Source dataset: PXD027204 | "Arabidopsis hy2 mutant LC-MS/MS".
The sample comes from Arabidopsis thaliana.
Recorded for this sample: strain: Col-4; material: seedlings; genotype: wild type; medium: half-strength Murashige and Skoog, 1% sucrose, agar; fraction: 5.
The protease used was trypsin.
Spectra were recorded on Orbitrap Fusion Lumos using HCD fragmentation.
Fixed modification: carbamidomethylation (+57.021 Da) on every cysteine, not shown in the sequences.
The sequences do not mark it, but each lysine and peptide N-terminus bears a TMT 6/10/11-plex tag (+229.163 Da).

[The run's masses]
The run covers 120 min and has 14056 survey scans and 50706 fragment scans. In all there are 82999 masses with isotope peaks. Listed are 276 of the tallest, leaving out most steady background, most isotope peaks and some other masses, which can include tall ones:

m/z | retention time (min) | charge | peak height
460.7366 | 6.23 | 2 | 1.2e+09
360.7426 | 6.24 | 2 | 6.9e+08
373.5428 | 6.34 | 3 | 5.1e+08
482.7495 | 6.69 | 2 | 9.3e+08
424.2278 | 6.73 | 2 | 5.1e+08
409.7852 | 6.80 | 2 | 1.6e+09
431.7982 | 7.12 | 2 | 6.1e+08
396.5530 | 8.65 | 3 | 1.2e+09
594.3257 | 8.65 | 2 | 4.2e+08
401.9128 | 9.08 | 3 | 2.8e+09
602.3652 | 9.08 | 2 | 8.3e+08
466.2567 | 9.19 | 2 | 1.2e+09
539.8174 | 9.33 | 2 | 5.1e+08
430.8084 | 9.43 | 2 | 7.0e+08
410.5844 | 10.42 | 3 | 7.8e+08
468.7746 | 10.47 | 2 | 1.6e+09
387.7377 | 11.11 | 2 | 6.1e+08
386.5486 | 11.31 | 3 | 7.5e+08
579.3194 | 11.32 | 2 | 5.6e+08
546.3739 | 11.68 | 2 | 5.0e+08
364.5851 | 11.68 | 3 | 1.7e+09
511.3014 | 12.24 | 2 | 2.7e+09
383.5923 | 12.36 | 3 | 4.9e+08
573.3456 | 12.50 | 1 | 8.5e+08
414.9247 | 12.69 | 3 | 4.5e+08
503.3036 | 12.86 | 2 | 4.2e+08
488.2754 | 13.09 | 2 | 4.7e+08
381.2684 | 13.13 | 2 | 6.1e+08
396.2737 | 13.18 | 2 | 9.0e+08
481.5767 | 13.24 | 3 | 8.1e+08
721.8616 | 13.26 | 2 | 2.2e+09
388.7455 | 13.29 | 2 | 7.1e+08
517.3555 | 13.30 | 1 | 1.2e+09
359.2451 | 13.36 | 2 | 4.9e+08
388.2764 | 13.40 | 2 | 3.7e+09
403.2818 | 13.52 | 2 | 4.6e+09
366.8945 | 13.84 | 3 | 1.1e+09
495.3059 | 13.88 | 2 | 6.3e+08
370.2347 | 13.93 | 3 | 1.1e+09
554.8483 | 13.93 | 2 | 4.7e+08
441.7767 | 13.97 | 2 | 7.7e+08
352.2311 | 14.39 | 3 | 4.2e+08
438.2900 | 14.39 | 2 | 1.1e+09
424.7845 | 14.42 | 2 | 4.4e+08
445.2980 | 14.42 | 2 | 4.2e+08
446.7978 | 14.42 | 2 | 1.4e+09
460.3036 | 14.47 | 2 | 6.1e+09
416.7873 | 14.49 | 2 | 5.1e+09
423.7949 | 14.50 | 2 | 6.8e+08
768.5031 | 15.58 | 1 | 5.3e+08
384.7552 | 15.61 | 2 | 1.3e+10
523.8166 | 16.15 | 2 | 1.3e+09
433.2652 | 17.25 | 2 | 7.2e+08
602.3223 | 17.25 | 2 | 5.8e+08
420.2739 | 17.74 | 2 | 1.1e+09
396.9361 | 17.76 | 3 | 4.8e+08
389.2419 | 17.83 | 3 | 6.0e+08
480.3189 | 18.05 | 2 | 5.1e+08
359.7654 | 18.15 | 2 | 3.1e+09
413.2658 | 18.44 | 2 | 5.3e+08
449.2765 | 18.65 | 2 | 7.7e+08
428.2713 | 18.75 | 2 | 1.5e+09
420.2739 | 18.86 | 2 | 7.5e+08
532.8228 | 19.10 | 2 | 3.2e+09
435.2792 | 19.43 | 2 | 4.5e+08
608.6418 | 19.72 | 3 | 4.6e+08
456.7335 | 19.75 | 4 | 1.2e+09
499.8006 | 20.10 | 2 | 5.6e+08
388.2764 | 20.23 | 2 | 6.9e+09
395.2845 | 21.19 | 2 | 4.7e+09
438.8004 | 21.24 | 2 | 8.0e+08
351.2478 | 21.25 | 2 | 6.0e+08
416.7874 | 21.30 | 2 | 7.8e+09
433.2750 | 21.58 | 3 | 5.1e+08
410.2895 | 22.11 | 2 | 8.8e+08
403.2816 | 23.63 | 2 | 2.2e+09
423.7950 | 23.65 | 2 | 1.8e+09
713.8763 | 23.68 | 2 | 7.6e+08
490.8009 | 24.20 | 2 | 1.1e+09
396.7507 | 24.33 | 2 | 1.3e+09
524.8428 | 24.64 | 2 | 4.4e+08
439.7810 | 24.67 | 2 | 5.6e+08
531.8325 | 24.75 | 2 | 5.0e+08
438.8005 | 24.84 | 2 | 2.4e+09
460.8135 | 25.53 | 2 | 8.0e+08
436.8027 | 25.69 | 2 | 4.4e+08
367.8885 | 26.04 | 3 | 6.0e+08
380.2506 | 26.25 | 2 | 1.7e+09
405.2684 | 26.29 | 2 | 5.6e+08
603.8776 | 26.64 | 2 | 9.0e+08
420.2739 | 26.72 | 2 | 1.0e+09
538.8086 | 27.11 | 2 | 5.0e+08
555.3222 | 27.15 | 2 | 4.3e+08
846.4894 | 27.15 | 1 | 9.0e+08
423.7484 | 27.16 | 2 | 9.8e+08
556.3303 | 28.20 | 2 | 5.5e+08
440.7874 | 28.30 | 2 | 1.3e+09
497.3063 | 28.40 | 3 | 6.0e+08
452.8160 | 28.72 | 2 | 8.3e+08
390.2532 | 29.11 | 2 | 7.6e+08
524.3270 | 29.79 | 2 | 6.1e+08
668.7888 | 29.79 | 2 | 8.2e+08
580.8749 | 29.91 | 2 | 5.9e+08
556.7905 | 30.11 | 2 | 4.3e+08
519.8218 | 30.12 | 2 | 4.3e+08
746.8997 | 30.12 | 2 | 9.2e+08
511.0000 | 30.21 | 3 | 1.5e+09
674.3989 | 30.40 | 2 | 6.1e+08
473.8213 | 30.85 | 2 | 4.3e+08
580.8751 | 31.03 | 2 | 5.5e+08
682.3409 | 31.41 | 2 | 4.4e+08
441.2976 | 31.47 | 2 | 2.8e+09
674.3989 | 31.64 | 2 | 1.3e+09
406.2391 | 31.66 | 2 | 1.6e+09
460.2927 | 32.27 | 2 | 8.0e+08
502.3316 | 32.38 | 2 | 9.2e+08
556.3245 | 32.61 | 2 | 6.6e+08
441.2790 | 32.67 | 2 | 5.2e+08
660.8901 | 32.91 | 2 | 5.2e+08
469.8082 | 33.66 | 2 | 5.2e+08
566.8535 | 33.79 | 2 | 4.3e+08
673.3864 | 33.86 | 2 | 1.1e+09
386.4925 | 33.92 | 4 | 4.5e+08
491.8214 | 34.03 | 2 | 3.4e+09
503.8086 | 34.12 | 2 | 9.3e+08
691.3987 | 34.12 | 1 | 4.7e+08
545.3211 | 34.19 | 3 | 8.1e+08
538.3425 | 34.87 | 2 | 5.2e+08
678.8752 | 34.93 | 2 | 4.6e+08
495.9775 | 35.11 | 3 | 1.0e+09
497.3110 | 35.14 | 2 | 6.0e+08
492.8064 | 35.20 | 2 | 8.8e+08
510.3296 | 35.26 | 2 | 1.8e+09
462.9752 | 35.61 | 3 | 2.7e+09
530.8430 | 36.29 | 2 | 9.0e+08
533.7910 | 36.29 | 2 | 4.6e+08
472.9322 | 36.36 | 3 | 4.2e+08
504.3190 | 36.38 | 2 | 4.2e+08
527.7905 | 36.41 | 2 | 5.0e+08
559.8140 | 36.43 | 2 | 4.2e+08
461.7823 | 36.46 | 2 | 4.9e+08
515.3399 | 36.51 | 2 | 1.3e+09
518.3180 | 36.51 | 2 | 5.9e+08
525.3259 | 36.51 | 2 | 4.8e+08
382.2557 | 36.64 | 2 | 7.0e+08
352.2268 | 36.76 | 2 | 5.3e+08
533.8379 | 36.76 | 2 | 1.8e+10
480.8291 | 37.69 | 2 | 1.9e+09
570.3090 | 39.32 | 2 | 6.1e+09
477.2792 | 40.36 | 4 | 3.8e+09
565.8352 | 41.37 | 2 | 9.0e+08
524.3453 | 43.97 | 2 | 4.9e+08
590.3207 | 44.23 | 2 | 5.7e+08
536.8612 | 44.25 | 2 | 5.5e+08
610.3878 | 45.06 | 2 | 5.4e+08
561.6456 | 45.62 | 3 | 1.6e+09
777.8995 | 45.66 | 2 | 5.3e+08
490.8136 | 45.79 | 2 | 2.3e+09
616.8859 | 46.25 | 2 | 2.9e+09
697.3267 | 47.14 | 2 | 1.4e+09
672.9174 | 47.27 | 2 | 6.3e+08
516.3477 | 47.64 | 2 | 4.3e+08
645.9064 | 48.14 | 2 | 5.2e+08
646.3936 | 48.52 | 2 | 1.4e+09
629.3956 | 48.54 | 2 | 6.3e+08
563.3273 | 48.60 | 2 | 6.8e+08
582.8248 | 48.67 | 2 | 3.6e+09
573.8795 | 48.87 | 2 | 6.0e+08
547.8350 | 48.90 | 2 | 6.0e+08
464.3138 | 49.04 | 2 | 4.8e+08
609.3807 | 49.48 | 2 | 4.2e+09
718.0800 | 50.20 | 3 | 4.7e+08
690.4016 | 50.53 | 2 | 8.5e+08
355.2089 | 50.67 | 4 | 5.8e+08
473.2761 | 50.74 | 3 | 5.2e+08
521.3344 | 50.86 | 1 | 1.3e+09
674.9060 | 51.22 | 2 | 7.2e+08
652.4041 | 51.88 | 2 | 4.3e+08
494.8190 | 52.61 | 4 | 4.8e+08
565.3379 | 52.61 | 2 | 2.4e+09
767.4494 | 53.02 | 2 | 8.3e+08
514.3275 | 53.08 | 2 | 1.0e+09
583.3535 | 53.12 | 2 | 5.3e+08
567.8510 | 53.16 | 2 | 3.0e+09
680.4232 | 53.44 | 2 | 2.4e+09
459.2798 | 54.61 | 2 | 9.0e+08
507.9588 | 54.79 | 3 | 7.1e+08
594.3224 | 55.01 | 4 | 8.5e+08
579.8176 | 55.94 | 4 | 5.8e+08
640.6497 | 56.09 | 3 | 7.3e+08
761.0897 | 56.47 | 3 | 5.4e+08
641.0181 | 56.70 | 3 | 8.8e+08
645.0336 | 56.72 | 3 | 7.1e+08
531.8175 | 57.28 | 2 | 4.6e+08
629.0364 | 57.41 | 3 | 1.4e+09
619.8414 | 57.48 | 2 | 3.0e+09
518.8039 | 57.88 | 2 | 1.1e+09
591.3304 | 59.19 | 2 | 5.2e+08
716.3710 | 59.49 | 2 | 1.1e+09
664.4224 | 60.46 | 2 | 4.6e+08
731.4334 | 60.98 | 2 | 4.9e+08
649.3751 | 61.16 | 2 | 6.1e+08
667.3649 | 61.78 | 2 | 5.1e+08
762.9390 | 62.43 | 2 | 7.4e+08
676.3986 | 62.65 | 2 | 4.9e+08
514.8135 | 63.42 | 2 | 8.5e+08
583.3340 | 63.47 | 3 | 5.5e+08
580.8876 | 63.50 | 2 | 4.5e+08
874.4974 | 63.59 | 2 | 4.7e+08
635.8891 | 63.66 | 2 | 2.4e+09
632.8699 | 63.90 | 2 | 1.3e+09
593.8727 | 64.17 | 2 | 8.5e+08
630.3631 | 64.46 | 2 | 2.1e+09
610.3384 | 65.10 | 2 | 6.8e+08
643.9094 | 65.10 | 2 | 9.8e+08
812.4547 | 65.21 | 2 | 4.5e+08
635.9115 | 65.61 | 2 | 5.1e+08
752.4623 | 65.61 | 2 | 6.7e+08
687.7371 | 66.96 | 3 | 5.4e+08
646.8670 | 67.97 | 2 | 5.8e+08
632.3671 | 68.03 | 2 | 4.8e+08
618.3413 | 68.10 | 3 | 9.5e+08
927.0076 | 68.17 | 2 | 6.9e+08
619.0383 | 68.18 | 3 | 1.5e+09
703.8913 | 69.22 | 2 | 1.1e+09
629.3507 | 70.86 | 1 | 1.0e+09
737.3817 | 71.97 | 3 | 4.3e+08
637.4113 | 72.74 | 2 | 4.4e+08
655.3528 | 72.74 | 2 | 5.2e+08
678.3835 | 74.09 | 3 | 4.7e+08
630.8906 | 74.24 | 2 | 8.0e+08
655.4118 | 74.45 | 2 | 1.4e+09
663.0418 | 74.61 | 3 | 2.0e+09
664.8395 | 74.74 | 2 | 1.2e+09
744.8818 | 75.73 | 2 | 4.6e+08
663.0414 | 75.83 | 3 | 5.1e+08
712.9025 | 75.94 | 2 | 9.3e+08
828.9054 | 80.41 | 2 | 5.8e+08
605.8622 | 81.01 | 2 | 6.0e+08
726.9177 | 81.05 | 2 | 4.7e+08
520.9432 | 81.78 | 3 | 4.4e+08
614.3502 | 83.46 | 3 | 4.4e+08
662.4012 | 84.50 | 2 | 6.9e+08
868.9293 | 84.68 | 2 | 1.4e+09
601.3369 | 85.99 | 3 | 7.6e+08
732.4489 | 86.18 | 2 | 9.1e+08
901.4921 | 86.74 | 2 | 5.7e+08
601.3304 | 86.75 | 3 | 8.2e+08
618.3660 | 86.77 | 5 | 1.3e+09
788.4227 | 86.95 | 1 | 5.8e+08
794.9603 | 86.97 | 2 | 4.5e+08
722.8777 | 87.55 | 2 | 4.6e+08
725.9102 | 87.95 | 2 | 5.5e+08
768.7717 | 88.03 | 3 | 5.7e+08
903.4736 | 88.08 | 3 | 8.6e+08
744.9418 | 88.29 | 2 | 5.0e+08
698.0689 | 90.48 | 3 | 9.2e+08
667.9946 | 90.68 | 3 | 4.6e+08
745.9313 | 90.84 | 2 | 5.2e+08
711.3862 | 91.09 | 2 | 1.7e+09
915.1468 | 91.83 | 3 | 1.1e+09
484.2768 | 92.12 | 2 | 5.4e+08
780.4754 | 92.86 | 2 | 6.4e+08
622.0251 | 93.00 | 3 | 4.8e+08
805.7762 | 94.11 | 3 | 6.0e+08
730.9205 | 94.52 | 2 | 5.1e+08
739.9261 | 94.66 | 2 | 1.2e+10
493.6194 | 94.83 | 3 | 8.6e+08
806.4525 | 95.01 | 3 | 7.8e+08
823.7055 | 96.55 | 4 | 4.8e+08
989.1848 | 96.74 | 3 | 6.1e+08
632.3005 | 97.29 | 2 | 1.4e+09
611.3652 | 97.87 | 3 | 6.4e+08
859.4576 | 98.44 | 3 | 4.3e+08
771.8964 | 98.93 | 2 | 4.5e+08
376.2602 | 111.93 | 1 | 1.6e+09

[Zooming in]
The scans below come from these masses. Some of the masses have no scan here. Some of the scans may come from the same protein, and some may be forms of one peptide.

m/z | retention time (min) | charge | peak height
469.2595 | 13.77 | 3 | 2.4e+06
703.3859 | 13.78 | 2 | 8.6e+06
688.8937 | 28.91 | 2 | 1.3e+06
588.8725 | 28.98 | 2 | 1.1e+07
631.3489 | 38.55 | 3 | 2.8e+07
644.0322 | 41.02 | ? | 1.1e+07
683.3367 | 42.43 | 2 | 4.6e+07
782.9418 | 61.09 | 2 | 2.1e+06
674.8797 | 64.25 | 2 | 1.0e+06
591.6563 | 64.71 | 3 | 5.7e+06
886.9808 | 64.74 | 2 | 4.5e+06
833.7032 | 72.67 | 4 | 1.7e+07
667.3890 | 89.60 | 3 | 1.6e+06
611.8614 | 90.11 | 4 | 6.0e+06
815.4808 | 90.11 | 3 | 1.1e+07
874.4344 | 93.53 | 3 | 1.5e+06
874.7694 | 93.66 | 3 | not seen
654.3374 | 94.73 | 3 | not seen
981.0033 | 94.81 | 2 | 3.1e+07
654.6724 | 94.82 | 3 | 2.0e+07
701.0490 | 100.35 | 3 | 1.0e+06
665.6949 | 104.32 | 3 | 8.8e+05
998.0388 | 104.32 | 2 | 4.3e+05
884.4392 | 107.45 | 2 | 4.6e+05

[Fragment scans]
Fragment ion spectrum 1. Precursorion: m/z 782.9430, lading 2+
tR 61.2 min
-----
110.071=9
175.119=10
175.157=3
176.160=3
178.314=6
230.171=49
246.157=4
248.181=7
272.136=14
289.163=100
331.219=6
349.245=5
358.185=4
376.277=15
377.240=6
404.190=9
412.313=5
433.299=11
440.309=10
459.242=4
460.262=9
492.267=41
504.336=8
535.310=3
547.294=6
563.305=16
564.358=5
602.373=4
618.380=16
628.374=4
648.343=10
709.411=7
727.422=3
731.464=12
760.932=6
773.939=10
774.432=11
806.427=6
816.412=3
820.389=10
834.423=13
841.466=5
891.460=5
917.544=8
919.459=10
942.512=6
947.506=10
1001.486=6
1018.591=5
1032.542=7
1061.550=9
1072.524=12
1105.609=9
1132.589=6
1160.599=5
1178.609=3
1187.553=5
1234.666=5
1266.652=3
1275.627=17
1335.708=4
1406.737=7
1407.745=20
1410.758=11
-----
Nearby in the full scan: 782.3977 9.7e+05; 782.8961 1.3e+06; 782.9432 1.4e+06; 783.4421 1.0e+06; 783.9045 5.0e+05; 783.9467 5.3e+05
Peak identities: whole tag 230.171 | b1 331.219 | y1 376.277 | y2 433.299 | b2 460.262 | y3 504.336 | b3 547.294 | y4 618.380 | b4 648.343 | y5 731.464 | precursor-H2O 2+ 773.939 | precursor-NH3 2+ 774.432 | a5 806.427 | b5-H2O 816.412 | b5 834.423 | y6 917.544 | b6 947.506 | y7 1018.591 | b7 1061.550 | b8 1132.589 | y9 1234.666
Best hit: TESTWLNAGK, 0.99
Source protein: SLH domain-containing protein (Q9FHB9)

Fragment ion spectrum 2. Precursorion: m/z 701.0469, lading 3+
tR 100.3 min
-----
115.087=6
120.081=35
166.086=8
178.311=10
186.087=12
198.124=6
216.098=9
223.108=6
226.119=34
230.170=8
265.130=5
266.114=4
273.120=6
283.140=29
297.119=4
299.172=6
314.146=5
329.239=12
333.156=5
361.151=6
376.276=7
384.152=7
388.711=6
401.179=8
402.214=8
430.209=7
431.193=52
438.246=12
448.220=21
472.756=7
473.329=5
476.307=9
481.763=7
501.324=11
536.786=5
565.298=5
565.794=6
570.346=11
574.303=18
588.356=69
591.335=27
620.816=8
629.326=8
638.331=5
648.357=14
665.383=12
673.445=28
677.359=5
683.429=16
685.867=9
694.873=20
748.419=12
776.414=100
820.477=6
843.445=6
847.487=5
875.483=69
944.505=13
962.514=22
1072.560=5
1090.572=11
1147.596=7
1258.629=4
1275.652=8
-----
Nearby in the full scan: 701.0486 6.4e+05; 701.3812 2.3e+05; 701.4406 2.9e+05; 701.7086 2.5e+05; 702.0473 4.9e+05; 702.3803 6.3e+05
Peak identities: no assignments
Best hit: none found

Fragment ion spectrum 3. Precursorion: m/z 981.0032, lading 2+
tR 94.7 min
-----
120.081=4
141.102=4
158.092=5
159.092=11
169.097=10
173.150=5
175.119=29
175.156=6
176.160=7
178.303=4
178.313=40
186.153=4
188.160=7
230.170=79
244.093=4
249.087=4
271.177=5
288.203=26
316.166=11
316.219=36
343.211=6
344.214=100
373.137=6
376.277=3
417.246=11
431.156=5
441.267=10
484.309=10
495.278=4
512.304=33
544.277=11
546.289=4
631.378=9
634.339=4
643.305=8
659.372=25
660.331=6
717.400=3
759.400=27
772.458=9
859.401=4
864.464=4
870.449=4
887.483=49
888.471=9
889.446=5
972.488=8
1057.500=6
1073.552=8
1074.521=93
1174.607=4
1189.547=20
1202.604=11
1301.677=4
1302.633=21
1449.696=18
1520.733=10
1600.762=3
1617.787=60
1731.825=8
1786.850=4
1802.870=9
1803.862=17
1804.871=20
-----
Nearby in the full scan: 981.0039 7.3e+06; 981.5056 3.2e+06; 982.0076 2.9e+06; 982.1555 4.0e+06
Peak identities: imm F 120.081 | int(PA-CO) 141.102 | y1-NH3 158.092 | imm W 159.092 | int(PA) 169.097 | y1 175.119 | whole tag 230.170 | int(NE) 244.093 | y2-NH3 271.177 | y2 288.203 | int(PAF) 316.166 | a1 316.219 | b1 344.214 | int(NEE) 373.137 | y3 417.246 | int(DWE) 431.156 | b2 441.267 | a3 484.309 | b3-NH3 495.278 | b3 512.304 | int(PAFLD) 544.277 | y4 546.289 | a4 631.378 | y5-NH3 643.305 | b4 659.372 | y5 660.331 | y6 759.400 | b5 772.458 | b6-NH3 870.449 | b6 887.483 | precursor-NH3 2+ 972.488 | y8-NH3 1057.500 | y8 1074.521 | a8 1174.607 | y9 1189.547 | b8 1202.604 | b9 1301.677 | y10 1302.633 | y11 1449.696 | y12 1520.733 | y13-NH3 1600.762 | y13 1617.787
Best hit: NPAFLDWEVNEELR, 0.99
Source protein: Probable mitochondrial-processing peptidase subunit alpha-1, mitochondrial (MPPalpha1, Q9ZU25) (or a close relative)

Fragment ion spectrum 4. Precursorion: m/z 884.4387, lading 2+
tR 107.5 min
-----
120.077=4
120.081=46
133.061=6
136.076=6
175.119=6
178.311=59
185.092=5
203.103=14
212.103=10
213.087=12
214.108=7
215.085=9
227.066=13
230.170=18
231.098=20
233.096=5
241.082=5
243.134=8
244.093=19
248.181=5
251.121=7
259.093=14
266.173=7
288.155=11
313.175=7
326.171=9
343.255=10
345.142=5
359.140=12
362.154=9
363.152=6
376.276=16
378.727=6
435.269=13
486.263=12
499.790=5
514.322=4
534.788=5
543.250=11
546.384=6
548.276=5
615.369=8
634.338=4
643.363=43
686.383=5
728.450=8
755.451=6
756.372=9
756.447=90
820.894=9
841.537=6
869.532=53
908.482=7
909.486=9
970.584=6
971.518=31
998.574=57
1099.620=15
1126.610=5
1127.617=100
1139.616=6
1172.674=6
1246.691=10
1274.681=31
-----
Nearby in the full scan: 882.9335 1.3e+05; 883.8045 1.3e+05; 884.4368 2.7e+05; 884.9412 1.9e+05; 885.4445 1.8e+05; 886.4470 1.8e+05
Peak identities: imm F 120.081 | y1 133.061 | int(TE-CO) 203.103 | int(TE-H2O) 213.087 | int(MT-H2O) 215.085 | whole tag 230.170 | int(TE) 231.098 | int(MT) 233.096 | int(EE-H2O) 241.082 | int(EL) 243.134 | y2-H2O 244.093 | int(EE) 259.093 | b1 343.255 | y3-H2O 345.142 | y3 363.152 | b3 514.322 | a4 615.369 | b4 643.363 | a5 728.450 | b5 756.447 | a6 841.537 | b6 869.532 | a7 970.584 | b7 998.574 | a8 1099.620 | b8 1127.617 | a9 1246.691 | b9 1274.681
Best hit: LNGELLEEFMTEN, 0.99
Source protein: Probable mitochondrial-processing peptidase subunit alpha-1, mitochondrial (MPPalpha1, Q9ZU25)

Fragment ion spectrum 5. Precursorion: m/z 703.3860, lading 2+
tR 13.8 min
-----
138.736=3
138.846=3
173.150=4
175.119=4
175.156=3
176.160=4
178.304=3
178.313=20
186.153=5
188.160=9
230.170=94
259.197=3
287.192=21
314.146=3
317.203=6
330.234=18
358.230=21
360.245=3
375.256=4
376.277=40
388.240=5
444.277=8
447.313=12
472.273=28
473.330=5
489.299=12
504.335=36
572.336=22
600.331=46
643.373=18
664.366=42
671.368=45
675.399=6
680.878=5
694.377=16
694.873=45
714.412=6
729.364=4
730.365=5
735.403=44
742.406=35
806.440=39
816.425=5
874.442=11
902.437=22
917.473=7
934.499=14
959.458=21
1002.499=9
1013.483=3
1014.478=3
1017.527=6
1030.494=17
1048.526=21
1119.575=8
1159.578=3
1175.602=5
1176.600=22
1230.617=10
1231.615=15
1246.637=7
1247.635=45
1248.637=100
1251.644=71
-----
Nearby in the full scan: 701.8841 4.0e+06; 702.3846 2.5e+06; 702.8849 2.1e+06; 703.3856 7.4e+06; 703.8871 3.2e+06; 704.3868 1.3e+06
Peak identities: whole tag 230.170 | a1 259.197 | b1 287.192 | int(ANQ) 314.146 | a2 330.234 | b2 358.230 | y1 376.277 | a3 444.277 | y2 447.313 | b3 472.273 | y3 504.335 | a4 572.336 | b4 600.331 | a5 643.373 | y4 664.366 | b5 671.368 | precursor-H2O 2+ 694.377 | precursor-NH3 2+ 694.873 | a6 714.412 | y5 735.403 | b6 742.406 | y6 806.440 | a7 874.442 | b7 902.437 | y7-NH3 917.473 | y7 934.499 | b8 959.458 | a9 1002.499 | b9 1030.494 | y9 1119.575
Best hit: GANQAACGAK, 0.99
Source protein: Ribokinase (RBSK, A1A6H3)

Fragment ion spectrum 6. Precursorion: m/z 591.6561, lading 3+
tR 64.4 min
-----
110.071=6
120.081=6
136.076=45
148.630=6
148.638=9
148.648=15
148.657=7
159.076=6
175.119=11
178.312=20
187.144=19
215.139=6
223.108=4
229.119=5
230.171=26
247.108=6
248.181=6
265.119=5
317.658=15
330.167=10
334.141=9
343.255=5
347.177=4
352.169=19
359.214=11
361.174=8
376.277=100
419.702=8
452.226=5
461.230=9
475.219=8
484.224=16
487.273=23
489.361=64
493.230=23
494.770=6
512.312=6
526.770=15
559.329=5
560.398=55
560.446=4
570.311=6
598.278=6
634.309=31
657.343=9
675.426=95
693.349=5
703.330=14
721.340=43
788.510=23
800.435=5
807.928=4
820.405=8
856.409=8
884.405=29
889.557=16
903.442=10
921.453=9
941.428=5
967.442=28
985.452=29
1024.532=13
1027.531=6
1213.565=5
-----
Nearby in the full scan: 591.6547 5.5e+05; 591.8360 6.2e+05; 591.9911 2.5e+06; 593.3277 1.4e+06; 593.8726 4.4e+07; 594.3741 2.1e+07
Peak identities: imm Y 136.076 | int(TI-CO) 187.144 | int(TI) 215.139 | int(ID) 229.119 | whole tag 230.171 | int(YT-H2O) 247.108 | int(YT) 265.119 | int(TID) 330.167 | b1 359.214 | y1 376.277 | b2 487.273 | y2 489.361 | int(YTID) 493.230 | y3 560.398 | b3-CH4SO 570.311 | b3 634.309 | b4-CH4SO 657.343 | y4 675.426 | a4 693.349 | b4-H2O 703.330 | b4 721.340 | y5 788.510 | b5-CH4SO 820.405 | a5 856.409 | b5 884.405 | y6 889.557 | b6-CH4SO 921.453 | b6-H2O 967.442 | b6 985.452 | b8 1213.565
Best hit: EQM(+15.99)SYTIDALK, 0.99
Source protein: Probable mitochondrial-processing peptidase subunit alpha-1, mitochondrial (MPPalpha1, Q9ZU25)

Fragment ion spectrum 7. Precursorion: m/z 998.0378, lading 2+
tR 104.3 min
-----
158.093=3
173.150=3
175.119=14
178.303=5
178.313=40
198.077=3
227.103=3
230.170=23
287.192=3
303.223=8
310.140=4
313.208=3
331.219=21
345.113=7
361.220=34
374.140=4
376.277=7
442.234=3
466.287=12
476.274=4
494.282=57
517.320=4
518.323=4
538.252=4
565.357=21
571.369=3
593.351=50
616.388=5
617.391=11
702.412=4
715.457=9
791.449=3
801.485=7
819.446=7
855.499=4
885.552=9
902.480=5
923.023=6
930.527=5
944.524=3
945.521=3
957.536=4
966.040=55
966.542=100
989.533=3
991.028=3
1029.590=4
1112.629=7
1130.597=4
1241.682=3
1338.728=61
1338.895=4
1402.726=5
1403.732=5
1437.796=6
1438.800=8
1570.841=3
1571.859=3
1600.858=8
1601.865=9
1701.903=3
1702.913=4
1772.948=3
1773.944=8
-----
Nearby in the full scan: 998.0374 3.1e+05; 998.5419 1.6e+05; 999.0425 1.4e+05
Peak identities: y1-NH3 158.093 | y1 175.119 | whole tag 230.170 | a1 303.223 | b1 331.219 | y3 361.220 | int(PEM(+15.99)) 374.140 | a2 466.287 | b2-H2O 476.274 | b2 494.282 | a3 565.357 | b3 593.351 | y6 702.412 | a5 791.449 | y7 801.485 | b5 819.446 | b6-CH4SO 902.480 | y8 930.527 | precursor-CH4SO 2+ 966.040 | precursor-CH4SO 2+ isotope 966.542 | precursor-NH3 2+ 989.533 | y9 1029.590 | y10-CH4SO 1112.629 | b8-CH4SO 1130.597 | y11-CH4SO 1241.682 | y12-CH4SO 1338.728 | y12 1402.726 | y12 isotope 1403.732 | y13-CH4SO 1437.796 | y13-CH4SO isotope 1438.800 | y14-CH4SO 1600.858 | y14-CH4SO isotope 1601.865
Best hit: TYVPEM(+15.99)VEVLIDSVR, 0.99
Source protein: Probable mitochondrial-processing peptidase subunit alpha-1, mitochondrial (MPPalpha1, Q9ZU25) (or a close relative)

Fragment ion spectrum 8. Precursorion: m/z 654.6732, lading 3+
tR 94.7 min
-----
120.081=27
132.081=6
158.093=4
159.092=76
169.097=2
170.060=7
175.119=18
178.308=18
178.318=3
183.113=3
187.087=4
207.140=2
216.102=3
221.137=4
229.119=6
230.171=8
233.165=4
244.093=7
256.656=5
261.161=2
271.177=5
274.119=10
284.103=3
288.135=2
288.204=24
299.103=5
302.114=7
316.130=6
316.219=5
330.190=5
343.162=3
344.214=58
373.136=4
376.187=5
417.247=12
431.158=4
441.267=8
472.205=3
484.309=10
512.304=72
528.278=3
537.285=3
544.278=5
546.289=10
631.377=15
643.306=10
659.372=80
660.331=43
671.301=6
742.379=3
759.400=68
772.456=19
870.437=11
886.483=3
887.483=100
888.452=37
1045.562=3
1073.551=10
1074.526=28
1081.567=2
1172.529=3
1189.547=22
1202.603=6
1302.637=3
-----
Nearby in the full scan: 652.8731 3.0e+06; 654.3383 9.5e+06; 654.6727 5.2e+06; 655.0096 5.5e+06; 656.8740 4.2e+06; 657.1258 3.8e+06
Peak identities: imm F 120.081 | y1-NH3 158.093 | imm W 159.092 | int(PA) 169.097 | y1 175.119 | int(LD) 229.119 | whole tag 230.171 | int(FL-CO) 233.165 | int(NE) 244.093 | int(FL) 261.161 | y2-NH3 271.177 | int(DW-CO) 274.119 | int(WE-CO) 288.135 | y2 288.204 | int(DW) 302.114 | int(WE) 316.130 | a1 316.219 | int(EVN) 343.162 | b1 344.214 | int(NEE) 373.136 | int(FLD) 376.187 | y3 417.247 | int(DWE) 431.158 | b2 441.267 | int(EVNE) 472.205 | a3 484.309 | b3 512.304 | y4-H2O 528.278 | int(PAFLD) 544.278 | y4 546.289 | a4 631.377 | y5-NH3 643.306 | b4 659.372 | y5 660.331 | y6-NH3 742.379 | y6 759.400 | b5 772.456 | y7-H2O 870.437 | b6 887.483 | y7 888.452 | y8 1074.526 | y9-NH3 1172.529 | y9 1189.547 | b8 1202.603 | y10 1302.637
Best hit: NPAFLDWEVNEELR as its M+1 isotope, 0.99
Source protein: Probable mitochondrial-processing peptidase subunit alpha-1, mitochondrial (MPPalpha1, Q9ZU25) (or a close relative)

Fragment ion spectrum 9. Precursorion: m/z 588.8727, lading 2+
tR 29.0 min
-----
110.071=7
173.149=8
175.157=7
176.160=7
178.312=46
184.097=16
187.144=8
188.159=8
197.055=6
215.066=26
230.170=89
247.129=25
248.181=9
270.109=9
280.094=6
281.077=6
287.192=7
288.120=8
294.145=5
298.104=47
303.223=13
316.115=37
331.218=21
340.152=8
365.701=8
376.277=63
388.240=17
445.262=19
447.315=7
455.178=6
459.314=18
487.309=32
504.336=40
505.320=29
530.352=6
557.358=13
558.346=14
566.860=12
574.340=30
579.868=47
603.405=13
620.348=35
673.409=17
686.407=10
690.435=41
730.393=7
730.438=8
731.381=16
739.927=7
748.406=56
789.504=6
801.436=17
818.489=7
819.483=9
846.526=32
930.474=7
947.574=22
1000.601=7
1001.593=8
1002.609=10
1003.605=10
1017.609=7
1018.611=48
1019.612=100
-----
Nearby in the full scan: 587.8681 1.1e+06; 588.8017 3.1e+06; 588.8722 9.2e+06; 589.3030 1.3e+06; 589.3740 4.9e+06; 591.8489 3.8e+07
Peak identities: whole tag 230.170 | a1 303.223 | b1 331.218 | y1 376.277 | b2 388.240 | y2 447.315 | a3 459.314 | b3 487.309 | y3 504.336 | b4 574.340 | precursor-H2O 2+ 579.868 | y4 603.405 | b5 673.409 | y5 690.435 | b6 730.438 | y6 789.504 | y7 846.526
Best hit: TGVSVGAK, 0.99
Source protein: UDP-glycosyltransferase 73B3 (UGT73B3, Q8W491)

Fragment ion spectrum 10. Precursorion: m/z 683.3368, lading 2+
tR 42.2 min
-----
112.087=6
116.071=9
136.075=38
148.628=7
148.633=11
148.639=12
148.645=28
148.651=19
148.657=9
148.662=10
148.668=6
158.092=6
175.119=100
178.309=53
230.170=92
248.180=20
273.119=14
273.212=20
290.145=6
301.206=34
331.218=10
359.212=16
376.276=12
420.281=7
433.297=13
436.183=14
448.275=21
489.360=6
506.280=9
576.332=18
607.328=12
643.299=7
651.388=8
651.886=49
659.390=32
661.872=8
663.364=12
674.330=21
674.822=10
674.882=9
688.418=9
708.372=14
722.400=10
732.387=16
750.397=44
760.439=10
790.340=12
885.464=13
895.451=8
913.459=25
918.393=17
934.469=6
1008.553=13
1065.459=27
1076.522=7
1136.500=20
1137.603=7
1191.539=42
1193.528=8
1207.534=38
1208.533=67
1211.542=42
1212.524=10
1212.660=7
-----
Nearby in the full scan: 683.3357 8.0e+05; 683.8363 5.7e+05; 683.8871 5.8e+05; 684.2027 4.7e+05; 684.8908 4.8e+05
Peak identities: imm R-NH3 112.087 | imm Y 136.075 | y1-NH3 158.092 | y1 175.119 | whole tag 230.170 | y2-NH3 273.119 | a1 273.212 | y2 290.145 | b1 301.206 | a2 420.281 | y3-NH3 436.183 | b2 448.275 | b3 576.332 | b4 663.364 | precursor-H2O 2+ 674.330 | precursor-NH3 2+ 674.822 | a5 722.400 | b5-H2O 732.387 | b5 750.397 | y6 790.340 | a6 885.464 | b6-H2O 895.451 | b6 913.459 | y7 918.393 | y8 1065.459 | b7 1076.522 | b8 1191.539
Best hit: AFQSSYYDR, 0.99
Source protein: Aquaporin PIP2-2 (PIP2-2, P43287)
Apparently also in the isolation window: EFTTPEGK [z=2] - y1 376.276 | y2 433.297 | b2 506.280 | b3 607.328 | y4 659.390 | b4 708.372 | y5 760.439 | b6 934.469 | y7 1008.553

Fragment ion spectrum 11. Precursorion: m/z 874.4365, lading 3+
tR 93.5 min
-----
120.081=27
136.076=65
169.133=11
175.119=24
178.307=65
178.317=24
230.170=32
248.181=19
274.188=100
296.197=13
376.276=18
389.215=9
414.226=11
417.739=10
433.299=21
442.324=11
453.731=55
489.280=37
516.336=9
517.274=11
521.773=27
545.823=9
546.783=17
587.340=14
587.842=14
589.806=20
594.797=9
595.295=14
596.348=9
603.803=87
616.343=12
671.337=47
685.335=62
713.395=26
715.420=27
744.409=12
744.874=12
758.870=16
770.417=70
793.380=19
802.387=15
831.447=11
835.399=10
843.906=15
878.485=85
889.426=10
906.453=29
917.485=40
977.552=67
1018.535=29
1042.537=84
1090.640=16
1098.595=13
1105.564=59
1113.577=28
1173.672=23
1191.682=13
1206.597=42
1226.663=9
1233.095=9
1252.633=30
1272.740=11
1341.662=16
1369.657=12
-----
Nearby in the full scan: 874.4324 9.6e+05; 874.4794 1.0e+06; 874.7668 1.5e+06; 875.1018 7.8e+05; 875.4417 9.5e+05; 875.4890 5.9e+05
Peak identities: imm F 120.081 | imm Y 136.076 | y1 175.119 | whole tag 230.170 | y2 274.188 | y3 389.215 | b5 2+ 453.731 | y4 517.274 | b7 2+ 546.783 | b8-H2O 2+ 594.797 | b8-NH3 2+ 595.295 | b8 2+ 603.803 | y5 616.343 | b9 2+ 685.335 | y6 713.395 | b10 2+ 758.870 | y7 770.417 | b11-H2O 2+ 793.380 | b11 2+ 802.387 | b12-H2O 2+ 843.906 | b5-NH3 889.426 | b5 906.453 | y8 917.485 | y9 1018.535 | y10 1105.564 | b8 1206.597 | y11 1252.633 | a9 1341.662 | b9 1369.657
Best hit: FREEDVSNYFSTFGPVQDVR, 0.99
Source protein: Zinc finger CCCH domain-containing protein 46 (At3g51950, Q9SV09)

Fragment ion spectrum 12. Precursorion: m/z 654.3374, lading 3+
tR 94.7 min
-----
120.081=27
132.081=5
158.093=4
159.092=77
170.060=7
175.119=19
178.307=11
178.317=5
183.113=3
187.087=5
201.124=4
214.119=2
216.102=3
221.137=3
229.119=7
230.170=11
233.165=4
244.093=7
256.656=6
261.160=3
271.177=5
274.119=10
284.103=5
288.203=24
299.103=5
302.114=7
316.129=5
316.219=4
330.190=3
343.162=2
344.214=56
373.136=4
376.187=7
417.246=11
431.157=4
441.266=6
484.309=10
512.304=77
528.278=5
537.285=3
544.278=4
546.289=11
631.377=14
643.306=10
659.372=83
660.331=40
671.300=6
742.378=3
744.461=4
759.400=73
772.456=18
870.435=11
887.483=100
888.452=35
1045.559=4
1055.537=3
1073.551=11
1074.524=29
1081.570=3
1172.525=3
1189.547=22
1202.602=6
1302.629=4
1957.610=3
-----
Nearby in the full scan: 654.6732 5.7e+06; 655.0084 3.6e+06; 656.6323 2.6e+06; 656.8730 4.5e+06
Same neutral mass as scan 3, in a different charge state and at about the same time. Shared peaks include that scan's y2, y3, y4, y5, y6, y8, y9 and y10.
Peak identities: imm F 120.081 | y1-NH3 158.093 | imm W 159.092 | y1 175.119 | int(LD-CO) 201.124 | int(VN) 214.119 | int(LD) 229.119 | whole tag 230.170 | int(FL-CO) 233.165 | int(NE) 244.093 | int(FL) 261.160 | y2-NH3 271.177 | int(DW-CO) 274.119 | y2 288.203 | int(DW) 302.114 | int(WE) 316.129 | a1 316.219 | int(EVN) 343.162 | b1 344.214 | int(NEE) 373.136 | int(FLD) 376.187 | y3 417.246 | int(DWE) 431.157 | b2 441.266 | a3 484.309 | b3 512.304 | y4-H2O 528.278 | int(PAFLD) 544.278 | y4 546.289 | a4 631.377 | y5-NH3 643.306 | b4 659.372 | y5 660.331 | y6-NH3 742.378 | a5 744.461 | y6 759.400 | b5 772.456 | y7-H2O 870.435 | b6 887.483 | y8 1074.524 | y9-NH3 1172.525 | y9 1189.547 | b8 1202.602 | y10 1302.629
Best hit: NPAFLDWEVNEELR, 0.99
Source protein: Probable mitochondrial-processing peptidase subunit alpha-1, mitochondrial (MPPalpha1, Q9ZU25) (or a close relative)

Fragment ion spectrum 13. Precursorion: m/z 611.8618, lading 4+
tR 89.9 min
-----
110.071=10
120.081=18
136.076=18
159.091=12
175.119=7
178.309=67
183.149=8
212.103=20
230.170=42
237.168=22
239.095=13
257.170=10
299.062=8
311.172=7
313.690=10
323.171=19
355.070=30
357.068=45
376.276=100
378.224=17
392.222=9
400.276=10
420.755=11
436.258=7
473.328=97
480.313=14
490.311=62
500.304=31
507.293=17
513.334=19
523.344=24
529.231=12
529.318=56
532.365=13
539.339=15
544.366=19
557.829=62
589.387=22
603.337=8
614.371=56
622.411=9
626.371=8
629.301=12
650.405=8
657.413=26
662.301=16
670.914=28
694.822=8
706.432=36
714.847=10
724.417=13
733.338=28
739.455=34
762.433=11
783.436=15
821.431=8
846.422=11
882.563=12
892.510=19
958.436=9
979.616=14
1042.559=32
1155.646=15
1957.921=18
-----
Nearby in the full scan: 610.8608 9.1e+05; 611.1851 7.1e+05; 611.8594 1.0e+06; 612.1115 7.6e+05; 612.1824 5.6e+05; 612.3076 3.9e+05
Peak identities: whole tag 230.170 | y2 2+ 237.168 | int(PNV) 311.172 | int(PPQ) 323.171 | y1 376.276 | b2 400.276 | int(PPQL) 436.258 | y2 473.328 | y7 2+ 490.311 | int(PPQLA) 507.293 | b3 529.318 | y3 544.366 | b4 626.371 | b5 739.455 | y6 882.563 | y7 979.616 | b8 1042.559 | b9 1155.646
Best hit: VAEPLTSDLPNVPPQLAPK, 0.99
Source protein: Probable mitochondrial-processing peptidase subunit alpha-1, mitochondrial (MPPalpha1, Q9ZU25)
Apparently also in the isolation window: GVNPWIEVDGGVTPANAYK [z=4] - b3 500.304 | y2 539.339 | y4 724.417 | b5 783.436 | y6 892.510

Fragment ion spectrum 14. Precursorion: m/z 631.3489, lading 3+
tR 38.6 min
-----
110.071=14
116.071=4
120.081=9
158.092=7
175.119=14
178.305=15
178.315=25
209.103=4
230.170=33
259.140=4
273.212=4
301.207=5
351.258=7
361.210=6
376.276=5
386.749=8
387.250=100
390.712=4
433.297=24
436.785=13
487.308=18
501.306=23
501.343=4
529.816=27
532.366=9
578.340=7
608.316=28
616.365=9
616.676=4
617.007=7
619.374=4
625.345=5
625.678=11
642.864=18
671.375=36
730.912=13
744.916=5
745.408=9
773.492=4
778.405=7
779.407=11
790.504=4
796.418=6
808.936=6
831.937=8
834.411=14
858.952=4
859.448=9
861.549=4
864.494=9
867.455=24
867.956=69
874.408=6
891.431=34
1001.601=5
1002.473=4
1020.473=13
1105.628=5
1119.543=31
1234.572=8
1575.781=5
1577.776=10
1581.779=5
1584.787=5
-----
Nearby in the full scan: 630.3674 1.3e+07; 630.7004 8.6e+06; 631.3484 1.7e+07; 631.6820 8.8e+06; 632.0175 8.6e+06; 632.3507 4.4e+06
Peak identities: imm F 120.081 | y1-NH3 158.092 | y1 175.119 | whole tag 230.170 | y2-NH3 259.140 | a1 273.212 | b1 301.207 | b3 2+ 387.250 | b4 2+ 436.785 | b5 2+ 501.306 | b6 2+ 529.816 | b7 2+ 578.340 | y5 608.316 | precursor-H2O 3+ 625.345 | precursor-NH3 3+ 625.678 | b8 2+ 642.864 | b9 2+ 671.375 | b10 2+ 744.916 | b3 773.492 | y12 2+ 796.418 | b11 2+ 808.936 | y7 834.411 | y8-NH3 874.408 | y8 891.431 | b5 1001.601 | y9-H2O 1002.473 | y9 1020.473 | y10 1119.543 | y11 1234.572
Best hit: AKDVEGPEGFQTR, 0.99
Source protein: Aquaporin PIP2-2 (PIP2-2, P43287)

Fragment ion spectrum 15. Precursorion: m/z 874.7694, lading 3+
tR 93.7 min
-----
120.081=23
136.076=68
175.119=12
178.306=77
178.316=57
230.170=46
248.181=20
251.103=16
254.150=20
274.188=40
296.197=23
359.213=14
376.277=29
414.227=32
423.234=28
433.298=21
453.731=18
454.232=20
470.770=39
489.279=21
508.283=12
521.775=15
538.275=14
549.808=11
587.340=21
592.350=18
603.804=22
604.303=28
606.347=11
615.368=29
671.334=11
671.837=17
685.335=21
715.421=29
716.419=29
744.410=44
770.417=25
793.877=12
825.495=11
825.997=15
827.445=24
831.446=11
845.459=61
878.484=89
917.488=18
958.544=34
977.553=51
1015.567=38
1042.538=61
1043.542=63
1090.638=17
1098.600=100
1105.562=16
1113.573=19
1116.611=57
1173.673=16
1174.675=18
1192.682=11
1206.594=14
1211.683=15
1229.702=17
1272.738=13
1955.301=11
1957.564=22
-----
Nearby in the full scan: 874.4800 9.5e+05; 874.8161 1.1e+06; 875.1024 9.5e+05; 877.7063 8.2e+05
Peak identities: imm F 120.081 | imm Y 136.076 | y1 175.119 | whole tag 230.170 | y2 274.188 | b5 2+ 453.731 | b5 2+ isotope 454.232 | b8 2+ 603.804 | b8 2+ isotope 604.303 | b9 2+ 685.335 | y7 770.417 | b11-NH3 2+ 793.877 | y8 917.488 | y10 1105.562 | b8 1206.594
Best hit: FREEDVSNYFSTFGPVQDVR as its M+1 isotope, 0.90
Source protein: Zinc finger CCCH domain-containing protein 46 (At3g51950, Q9SV09)

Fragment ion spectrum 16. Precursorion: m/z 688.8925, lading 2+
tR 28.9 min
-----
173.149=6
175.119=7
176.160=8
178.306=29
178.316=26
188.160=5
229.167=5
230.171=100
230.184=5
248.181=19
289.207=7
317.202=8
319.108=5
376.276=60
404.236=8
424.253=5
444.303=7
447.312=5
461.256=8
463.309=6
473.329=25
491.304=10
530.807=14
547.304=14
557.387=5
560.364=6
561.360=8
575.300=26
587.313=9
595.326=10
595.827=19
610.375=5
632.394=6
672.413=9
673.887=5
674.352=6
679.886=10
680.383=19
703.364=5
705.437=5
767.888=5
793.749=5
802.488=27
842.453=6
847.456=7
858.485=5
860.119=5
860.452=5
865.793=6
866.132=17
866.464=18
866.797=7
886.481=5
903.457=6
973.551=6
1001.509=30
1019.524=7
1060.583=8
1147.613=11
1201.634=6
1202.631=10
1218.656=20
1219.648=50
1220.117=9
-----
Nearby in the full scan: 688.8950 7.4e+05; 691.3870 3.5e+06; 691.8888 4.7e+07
Peak identities: whole tag 230.171 | a1 289.207 | b1 317.202 | y1 376.276 | b2 404.236 | b3 461.256 | y2 491.304 | a4 547.304 | b4 575.300 | precursor-H2O 2+ 679.886 | precursor-NH3 2+ 680.383 | y4 705.437 | y5 802.488 | a7 858.485 | b7 886.481 | y7 973.551 | b8 1001.509 | y8 1060.583
Best hit: SSGNPTLDK, 0.99
Source protein: Serine/threonine-protein kinase TIO (TIO, Q2QAV0)

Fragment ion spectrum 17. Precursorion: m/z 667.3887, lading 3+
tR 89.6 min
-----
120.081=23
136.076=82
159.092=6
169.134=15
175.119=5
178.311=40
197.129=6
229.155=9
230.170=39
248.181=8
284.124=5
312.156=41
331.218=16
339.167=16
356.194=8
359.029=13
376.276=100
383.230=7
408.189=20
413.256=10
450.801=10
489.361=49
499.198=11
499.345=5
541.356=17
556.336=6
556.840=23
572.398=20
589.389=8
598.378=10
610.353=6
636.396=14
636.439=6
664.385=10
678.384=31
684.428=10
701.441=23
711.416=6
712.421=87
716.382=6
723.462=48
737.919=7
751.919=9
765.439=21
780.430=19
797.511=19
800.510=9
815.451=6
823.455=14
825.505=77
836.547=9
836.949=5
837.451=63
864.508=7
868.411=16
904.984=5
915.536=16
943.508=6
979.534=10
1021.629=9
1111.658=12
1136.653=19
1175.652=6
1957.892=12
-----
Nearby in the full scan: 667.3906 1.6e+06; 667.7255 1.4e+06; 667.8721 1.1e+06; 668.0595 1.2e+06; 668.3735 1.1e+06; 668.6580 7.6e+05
Peak identities: whole tag 230.170 | int(PVD) 312.156 | b1 331.218 | y1 376.276 | y2 489.361 | b3 541.356 | y3-CH4SO 572.398 | b4 598.378 | y3 636.396 | a5 684.428 | y4-CH4SO 701.441 | b5 712.421 | y4 765.439 | a6 797.511 | y5-CH4SO 800.510 | b6 825.505 | y5 864.508 | y6-CH4SO 915.536 | y6 979.534 | b8 1021.629 | y8-CH4SO 1111.658 | b9 1136.653 | y8 1175.652
Best hit: TPIGNLPVDVEM(+15.99)IK, 0.99
Source protein: AmmeMemoRadiSam system protein B (At2g25280, Q9SIR5)

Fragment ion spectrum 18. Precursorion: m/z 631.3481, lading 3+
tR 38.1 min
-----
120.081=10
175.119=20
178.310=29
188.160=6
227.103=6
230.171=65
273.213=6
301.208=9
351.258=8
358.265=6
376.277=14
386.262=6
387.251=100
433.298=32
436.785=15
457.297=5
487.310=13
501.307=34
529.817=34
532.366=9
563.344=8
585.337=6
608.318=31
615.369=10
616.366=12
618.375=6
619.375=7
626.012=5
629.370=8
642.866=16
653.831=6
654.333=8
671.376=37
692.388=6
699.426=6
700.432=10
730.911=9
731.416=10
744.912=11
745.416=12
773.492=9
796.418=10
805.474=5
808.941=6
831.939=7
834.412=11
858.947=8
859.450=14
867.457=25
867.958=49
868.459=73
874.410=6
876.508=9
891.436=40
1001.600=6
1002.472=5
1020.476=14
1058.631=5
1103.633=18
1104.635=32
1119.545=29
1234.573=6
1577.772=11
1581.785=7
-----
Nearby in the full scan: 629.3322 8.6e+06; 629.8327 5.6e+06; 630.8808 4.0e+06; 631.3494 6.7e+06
The same precursor as scan 14. Shared peaks include that scan's y1, y5, y7, y8, y9, y10, y11 and y12 2+.
Peak identities: imm F 120.081 | y1 175.119 | int(PE) 227.103 | whole tag 230.171 | a1 273.213 | b1 301.208 | b3 2+ 387.251 | b4 2+ 436.785 | b5 2+ 501.307 | b6 2+ 529.817 | y5 608.318 | b8 2+ 642.866 | b9 2+ 671.376 | b10 2+ 744.912 | b10 2+ isotope 745.416 | b3 773.492 | y12 2+ 796.418 | b11 2+ 808.941 | y7 834.412 | y8-NH3 874.410 | y8 891.436 | b5 1001.600 | y9-H2O 1002.472 | y9 1020.476 | b6 1058.631 | y10 1119.545 | y11 1234.573
Best hit: AKDVEGPEGFQTR, 0.99
Source protein: Aquaporin PIP2-2 (PIP2-2, P43287)

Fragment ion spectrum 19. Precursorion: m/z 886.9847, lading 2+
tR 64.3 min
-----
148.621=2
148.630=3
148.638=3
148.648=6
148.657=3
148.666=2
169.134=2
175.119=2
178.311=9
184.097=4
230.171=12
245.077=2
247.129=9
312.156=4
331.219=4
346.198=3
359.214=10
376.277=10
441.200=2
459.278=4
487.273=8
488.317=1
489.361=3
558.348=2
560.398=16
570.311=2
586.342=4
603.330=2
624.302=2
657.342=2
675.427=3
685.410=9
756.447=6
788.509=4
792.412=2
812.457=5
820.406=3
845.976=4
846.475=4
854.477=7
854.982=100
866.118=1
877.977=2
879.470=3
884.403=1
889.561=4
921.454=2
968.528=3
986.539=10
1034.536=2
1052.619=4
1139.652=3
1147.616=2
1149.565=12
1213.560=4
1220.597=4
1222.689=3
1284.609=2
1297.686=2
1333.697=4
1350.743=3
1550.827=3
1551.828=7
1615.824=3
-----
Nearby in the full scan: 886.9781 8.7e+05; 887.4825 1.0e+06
The same neutral mass as scan 6, at another charge and at about the same time. The peaks in common include scan 6's b5, b8, y1, y2, y3, y4, y5 and y6.
Peak identities: whole tag 230.171 | a1 331.219 | b1 359.214 | y1 376.277 | a2 459.278 | b2 487.273 | y2 489.361 | y3 560.398 | b3-CH4SO 570.311 | b4-CH4SO 657.342 | y4 675.427 | y5 788.509 | b5-CH4SO 820.406 | precursor-CH4SO 2+ 854.982 | precursor-H2O 2+ 877.977 | b5 884.403 | y6 889.561 | b6-CH4SO 921.454 | b7-CH4SO 1034.536 | y7 1052.619 | y8 1139.652 | b8-CH4SO 1149.565 | b8 1213.560 | b9-CH4SO 1220.597 | y9-CH4SO 1222.689 | b9 1284.609 | y10-CH4SO 1350.743
Best hit: EQM(+15.99)SYTIDALK, 0.99
Source protein: Probable mitochondrial-processing peptidase subunit alpha-1, mitochondrial (MPPalpha1, Q9ZU25)

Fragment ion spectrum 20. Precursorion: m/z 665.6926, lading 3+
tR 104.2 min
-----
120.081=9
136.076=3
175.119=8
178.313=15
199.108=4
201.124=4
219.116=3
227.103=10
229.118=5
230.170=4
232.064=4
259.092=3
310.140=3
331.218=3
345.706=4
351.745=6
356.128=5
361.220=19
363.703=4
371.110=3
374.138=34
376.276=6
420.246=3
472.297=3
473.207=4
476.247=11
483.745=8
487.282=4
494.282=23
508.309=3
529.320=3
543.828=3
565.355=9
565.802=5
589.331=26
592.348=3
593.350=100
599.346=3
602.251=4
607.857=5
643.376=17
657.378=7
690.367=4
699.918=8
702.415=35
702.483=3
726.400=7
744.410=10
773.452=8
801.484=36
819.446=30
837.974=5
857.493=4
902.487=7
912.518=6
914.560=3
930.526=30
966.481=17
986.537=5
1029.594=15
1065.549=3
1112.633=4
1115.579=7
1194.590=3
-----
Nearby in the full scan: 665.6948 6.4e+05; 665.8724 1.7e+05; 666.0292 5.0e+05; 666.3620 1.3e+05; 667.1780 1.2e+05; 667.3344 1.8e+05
Same neutral mass as scan 7, at another charge and at about the same time. Recurring here: scan 7's b3, b5, y1, y3, y6, y7, y8 and y9.
Peak identities: imm Y 136.076 | y1 175.119 | int(PE-CO) 199.108 | int(VE-CO) 201.124 | int(PE) 227.103 | int(VE) 229.118 | whole tag 230.170 | b1 331.218 | int(PEM(+15.99)-H2O) 356.128 | y3 361.220 | int(PEM(+15.99)) 374.138 | int(VPEM(+15.99)) 473.207 | y4 476.247 | b2 494.282 | a3 565.355 | y5 589.331 | b3 593.350 | int(PEM(+15.99)VE) 602.251 | y6 702.415 | y7 801.484 | b5 819.446 | b6-CH4SO 902.487 | y8-H2O 912.518 | y8 930.526 | b6 966.481 | y9 1029.594 | b7 1065.549 | y10-CH4SO 1112.633 | b8 1194.590
Best hit: TYVPEM(+15.99)VEVLIDSVR, 0.99
Source protein: Probable mitochondrial-processing peptidase subunit alpha-1, mitochondrial (MPPalpha1, Q9ZU25) (or a close relative)

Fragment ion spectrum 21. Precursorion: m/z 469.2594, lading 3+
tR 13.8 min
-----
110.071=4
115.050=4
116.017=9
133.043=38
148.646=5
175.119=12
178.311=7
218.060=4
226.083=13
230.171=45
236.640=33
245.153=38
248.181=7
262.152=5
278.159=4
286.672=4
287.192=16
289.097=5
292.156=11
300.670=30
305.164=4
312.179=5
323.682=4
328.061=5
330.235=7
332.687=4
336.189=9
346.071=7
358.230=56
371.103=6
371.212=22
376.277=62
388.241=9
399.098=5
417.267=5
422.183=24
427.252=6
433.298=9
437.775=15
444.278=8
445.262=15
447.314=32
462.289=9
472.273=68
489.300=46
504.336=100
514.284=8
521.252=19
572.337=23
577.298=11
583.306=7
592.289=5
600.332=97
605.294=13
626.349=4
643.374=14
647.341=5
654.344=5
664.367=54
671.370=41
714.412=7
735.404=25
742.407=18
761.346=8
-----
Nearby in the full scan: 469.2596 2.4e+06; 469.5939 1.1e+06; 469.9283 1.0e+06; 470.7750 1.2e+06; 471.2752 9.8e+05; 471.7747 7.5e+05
Same neutral mass as scan 5, at another charge and at about the same time. The peaks in common include scan 5's b4, b5, b6, y1, y2, y3, y4 and y5.
Peak identities: imm C(cam) 133.043 | int(CG) 218.060 | whole tag 230.171 | b1 287.192 | int(ACG) 289.097 | a2 330.235 | y4 2+ 332.687 | b2 358.230 | y1 376.277 | a3 444.278 | y2 447.314 | b3 472.273 | y3 504.336 | a4 572.337 | b4-NH3 583.306 | b4 600.332 | a5 643.374 | y4-NH3 647.341 | b5-NH3 654.344 | y4 664.367 | b5 671.370 | a6 714.412 | y5 735.404 | b6 742.407
Best hit: GANQAACGAK, 0.99
Source protein: Ribokinase (RBSK, A1A6H3)

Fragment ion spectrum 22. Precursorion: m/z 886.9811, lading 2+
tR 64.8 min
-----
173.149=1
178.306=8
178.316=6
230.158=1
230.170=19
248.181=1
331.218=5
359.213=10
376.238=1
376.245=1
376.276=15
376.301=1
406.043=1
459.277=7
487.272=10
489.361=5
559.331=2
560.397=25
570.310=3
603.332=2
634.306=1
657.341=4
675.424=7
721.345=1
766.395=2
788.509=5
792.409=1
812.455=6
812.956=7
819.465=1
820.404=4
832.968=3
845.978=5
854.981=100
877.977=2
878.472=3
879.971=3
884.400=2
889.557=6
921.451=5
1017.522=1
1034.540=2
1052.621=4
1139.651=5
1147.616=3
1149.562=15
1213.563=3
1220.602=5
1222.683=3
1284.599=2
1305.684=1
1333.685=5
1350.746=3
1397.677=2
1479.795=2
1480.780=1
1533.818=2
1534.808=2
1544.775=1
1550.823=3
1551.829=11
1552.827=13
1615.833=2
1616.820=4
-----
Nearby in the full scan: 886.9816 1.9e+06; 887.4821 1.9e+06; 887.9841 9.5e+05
The same neutral mass as scan 6, at another charge and at about the same time. The peaks in common include that scan's b5, b8, y1, y2, y3, y4, y5 and y6.
Peak identities: whole tag 230.170 | a1 331.218 | b1 359.213 | y1 376.276 | a2 459.277 | b2 487.272 | y2 489.361 | y3 560.397 | b3-CH4SO 570.310 | b3 634.306 | b4-CH4SO 657.341 | y4 675.424 | b4 721.345 | y5 788.509 | b5-CH4SO 820.404 | precursor-CH4SO 2+ 854.981 | precursor-H2O 2+ 877.977 | precursor-NH3 2+ 878.472 | b5 884.400 | y6 889.557 | b6-CH4SO 921.451 | b7-CH4SO 1034.540 | y7 1052.621 | y8 1139.651 | b8-CH4SO 1149.562 | b8 1213.563 | b9-CH4SO 1220.602 | y9-CH4SO 1222.683 | b9 1284.599 | b10-CH4SO 1333.685 | y10-CH4SO 1350.746 | b10 1397.677
Best hit: EQM(+15.99)SYTIDALK, 0.99
Source protein: Probable mitochondrial-processing peptidase subunit alpha-1, mitochondrial (MPPalpha1, Q9ZU25)

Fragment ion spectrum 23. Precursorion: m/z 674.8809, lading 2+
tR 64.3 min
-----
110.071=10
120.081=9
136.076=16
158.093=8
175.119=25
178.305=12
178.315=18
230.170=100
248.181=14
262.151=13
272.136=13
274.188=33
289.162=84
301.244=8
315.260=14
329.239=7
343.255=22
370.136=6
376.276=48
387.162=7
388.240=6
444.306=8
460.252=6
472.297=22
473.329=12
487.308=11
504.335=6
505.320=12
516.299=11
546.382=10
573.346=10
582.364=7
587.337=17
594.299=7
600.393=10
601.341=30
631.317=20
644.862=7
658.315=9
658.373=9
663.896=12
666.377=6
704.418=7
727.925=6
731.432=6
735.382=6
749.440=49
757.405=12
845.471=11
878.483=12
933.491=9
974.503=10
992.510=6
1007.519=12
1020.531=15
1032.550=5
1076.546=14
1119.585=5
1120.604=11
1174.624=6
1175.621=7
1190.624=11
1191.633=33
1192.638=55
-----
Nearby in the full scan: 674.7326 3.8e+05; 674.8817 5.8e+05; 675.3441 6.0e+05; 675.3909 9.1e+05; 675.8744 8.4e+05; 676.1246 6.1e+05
Peak identities: y1-NH3 158.093 | y1 175.119 | whole tag 230.170 | y2 262.151 | b2 388.240 | b3 487.308 | b4 600.393 | b5 731.432 | b6 845.471 | y9 1032.550
Best hit: SAVLMNLESR, 0.90
Source protein: Probable mitochondrial-processing peptidase subunit alpha-1, mitochondrial (MPPalpha1, Q9ZU25)

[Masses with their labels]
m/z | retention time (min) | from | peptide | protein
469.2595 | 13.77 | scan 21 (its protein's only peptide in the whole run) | GANQAACGAK | RBSK (rests on one peptide)
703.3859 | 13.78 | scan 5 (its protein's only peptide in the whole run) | GANQAACGAK | RBSK (rests on one peptide)
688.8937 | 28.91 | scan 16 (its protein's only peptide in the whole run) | SSGNPTLDK | TIO (rests on one peptide)
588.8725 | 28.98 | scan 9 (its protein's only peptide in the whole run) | TGVSVGAK | UGT73B3 (rests on one peptide)
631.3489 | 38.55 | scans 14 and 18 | AKDVEGPEGFQTR | PIP2-2
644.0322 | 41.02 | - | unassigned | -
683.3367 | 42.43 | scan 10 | AFQSSYYDR | PIP2-2
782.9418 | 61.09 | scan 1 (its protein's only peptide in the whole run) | TESTWLNAGK | SLH domain-containing protein (Q9FHB9) (rests on one peptide)
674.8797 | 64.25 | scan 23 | SAVLMNLESR | MPPalpha1
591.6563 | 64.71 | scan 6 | EQM(+15.99)SYTIDALK | MPPalpha1
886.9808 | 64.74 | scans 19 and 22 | EQM(+15.99)SYTIDALK | MPPalpha1
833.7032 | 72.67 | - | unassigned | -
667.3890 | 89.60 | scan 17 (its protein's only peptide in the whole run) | TPIGNLPVDVEM(+15.99)IK | AmmeMemoRadiSam system protein B (Q9SIR5) (rests on one peptide)
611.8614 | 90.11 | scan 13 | VAEPLTSDLPNVPPQLAPK | MPPalpha1
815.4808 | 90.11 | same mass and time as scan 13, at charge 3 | VAEPLTSDLPNVPPQLAPK | MPPalpha1
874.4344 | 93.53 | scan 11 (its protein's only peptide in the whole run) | FREEDVSNYFSTFGPVQDVR | At3g51950 (rests on one peptide)
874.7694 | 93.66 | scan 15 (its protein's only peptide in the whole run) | FREEDVSNYFSTFGPVQDVR as its M+1 isotope | At3g51950 (rests on one peptide)
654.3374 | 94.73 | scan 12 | NPAFLDWEVNEELR | MPPalpha1 (or a close relative)
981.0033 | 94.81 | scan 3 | NPAFLDWEVNEELR | MPPalpha1 (or a close relative)
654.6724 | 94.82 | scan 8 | NPAFLDWEVNEELR as its M+1 isotope | MPPalpha1 (or a close relative)
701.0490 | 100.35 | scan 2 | unassigned | -
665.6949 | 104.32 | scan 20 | TYVPEM(+15.99)VEVLIDSVR | MPPalpha1 (or a close relative)
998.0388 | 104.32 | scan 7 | TYVPEM(+15.99)VEVLIDSVR | MPPalpha1 (or a close relative)
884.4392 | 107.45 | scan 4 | LNGELLEEFMTEN | MPPalpha1

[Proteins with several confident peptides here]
- Scans 3, 4, 6, 7, 8, 12, 13, 19, 20, 22 and 23: 6 peptides of Probable mitochondrial-processing peptidase subunit alpha-1, mitochondrial (MPPalpha1, Q9ZU25). These scans cover residues 157-196, 240-252, 273-291 and 425-434 of its 503 residues. 2 of the peptides could also come from a close relative.
- Scans 10, 14 and 18: 2 peptides of Aquaporin PIP2-2 (PIP2-2, P43287). These scans cover residues 2-14 and 143-151 of its 285 residues.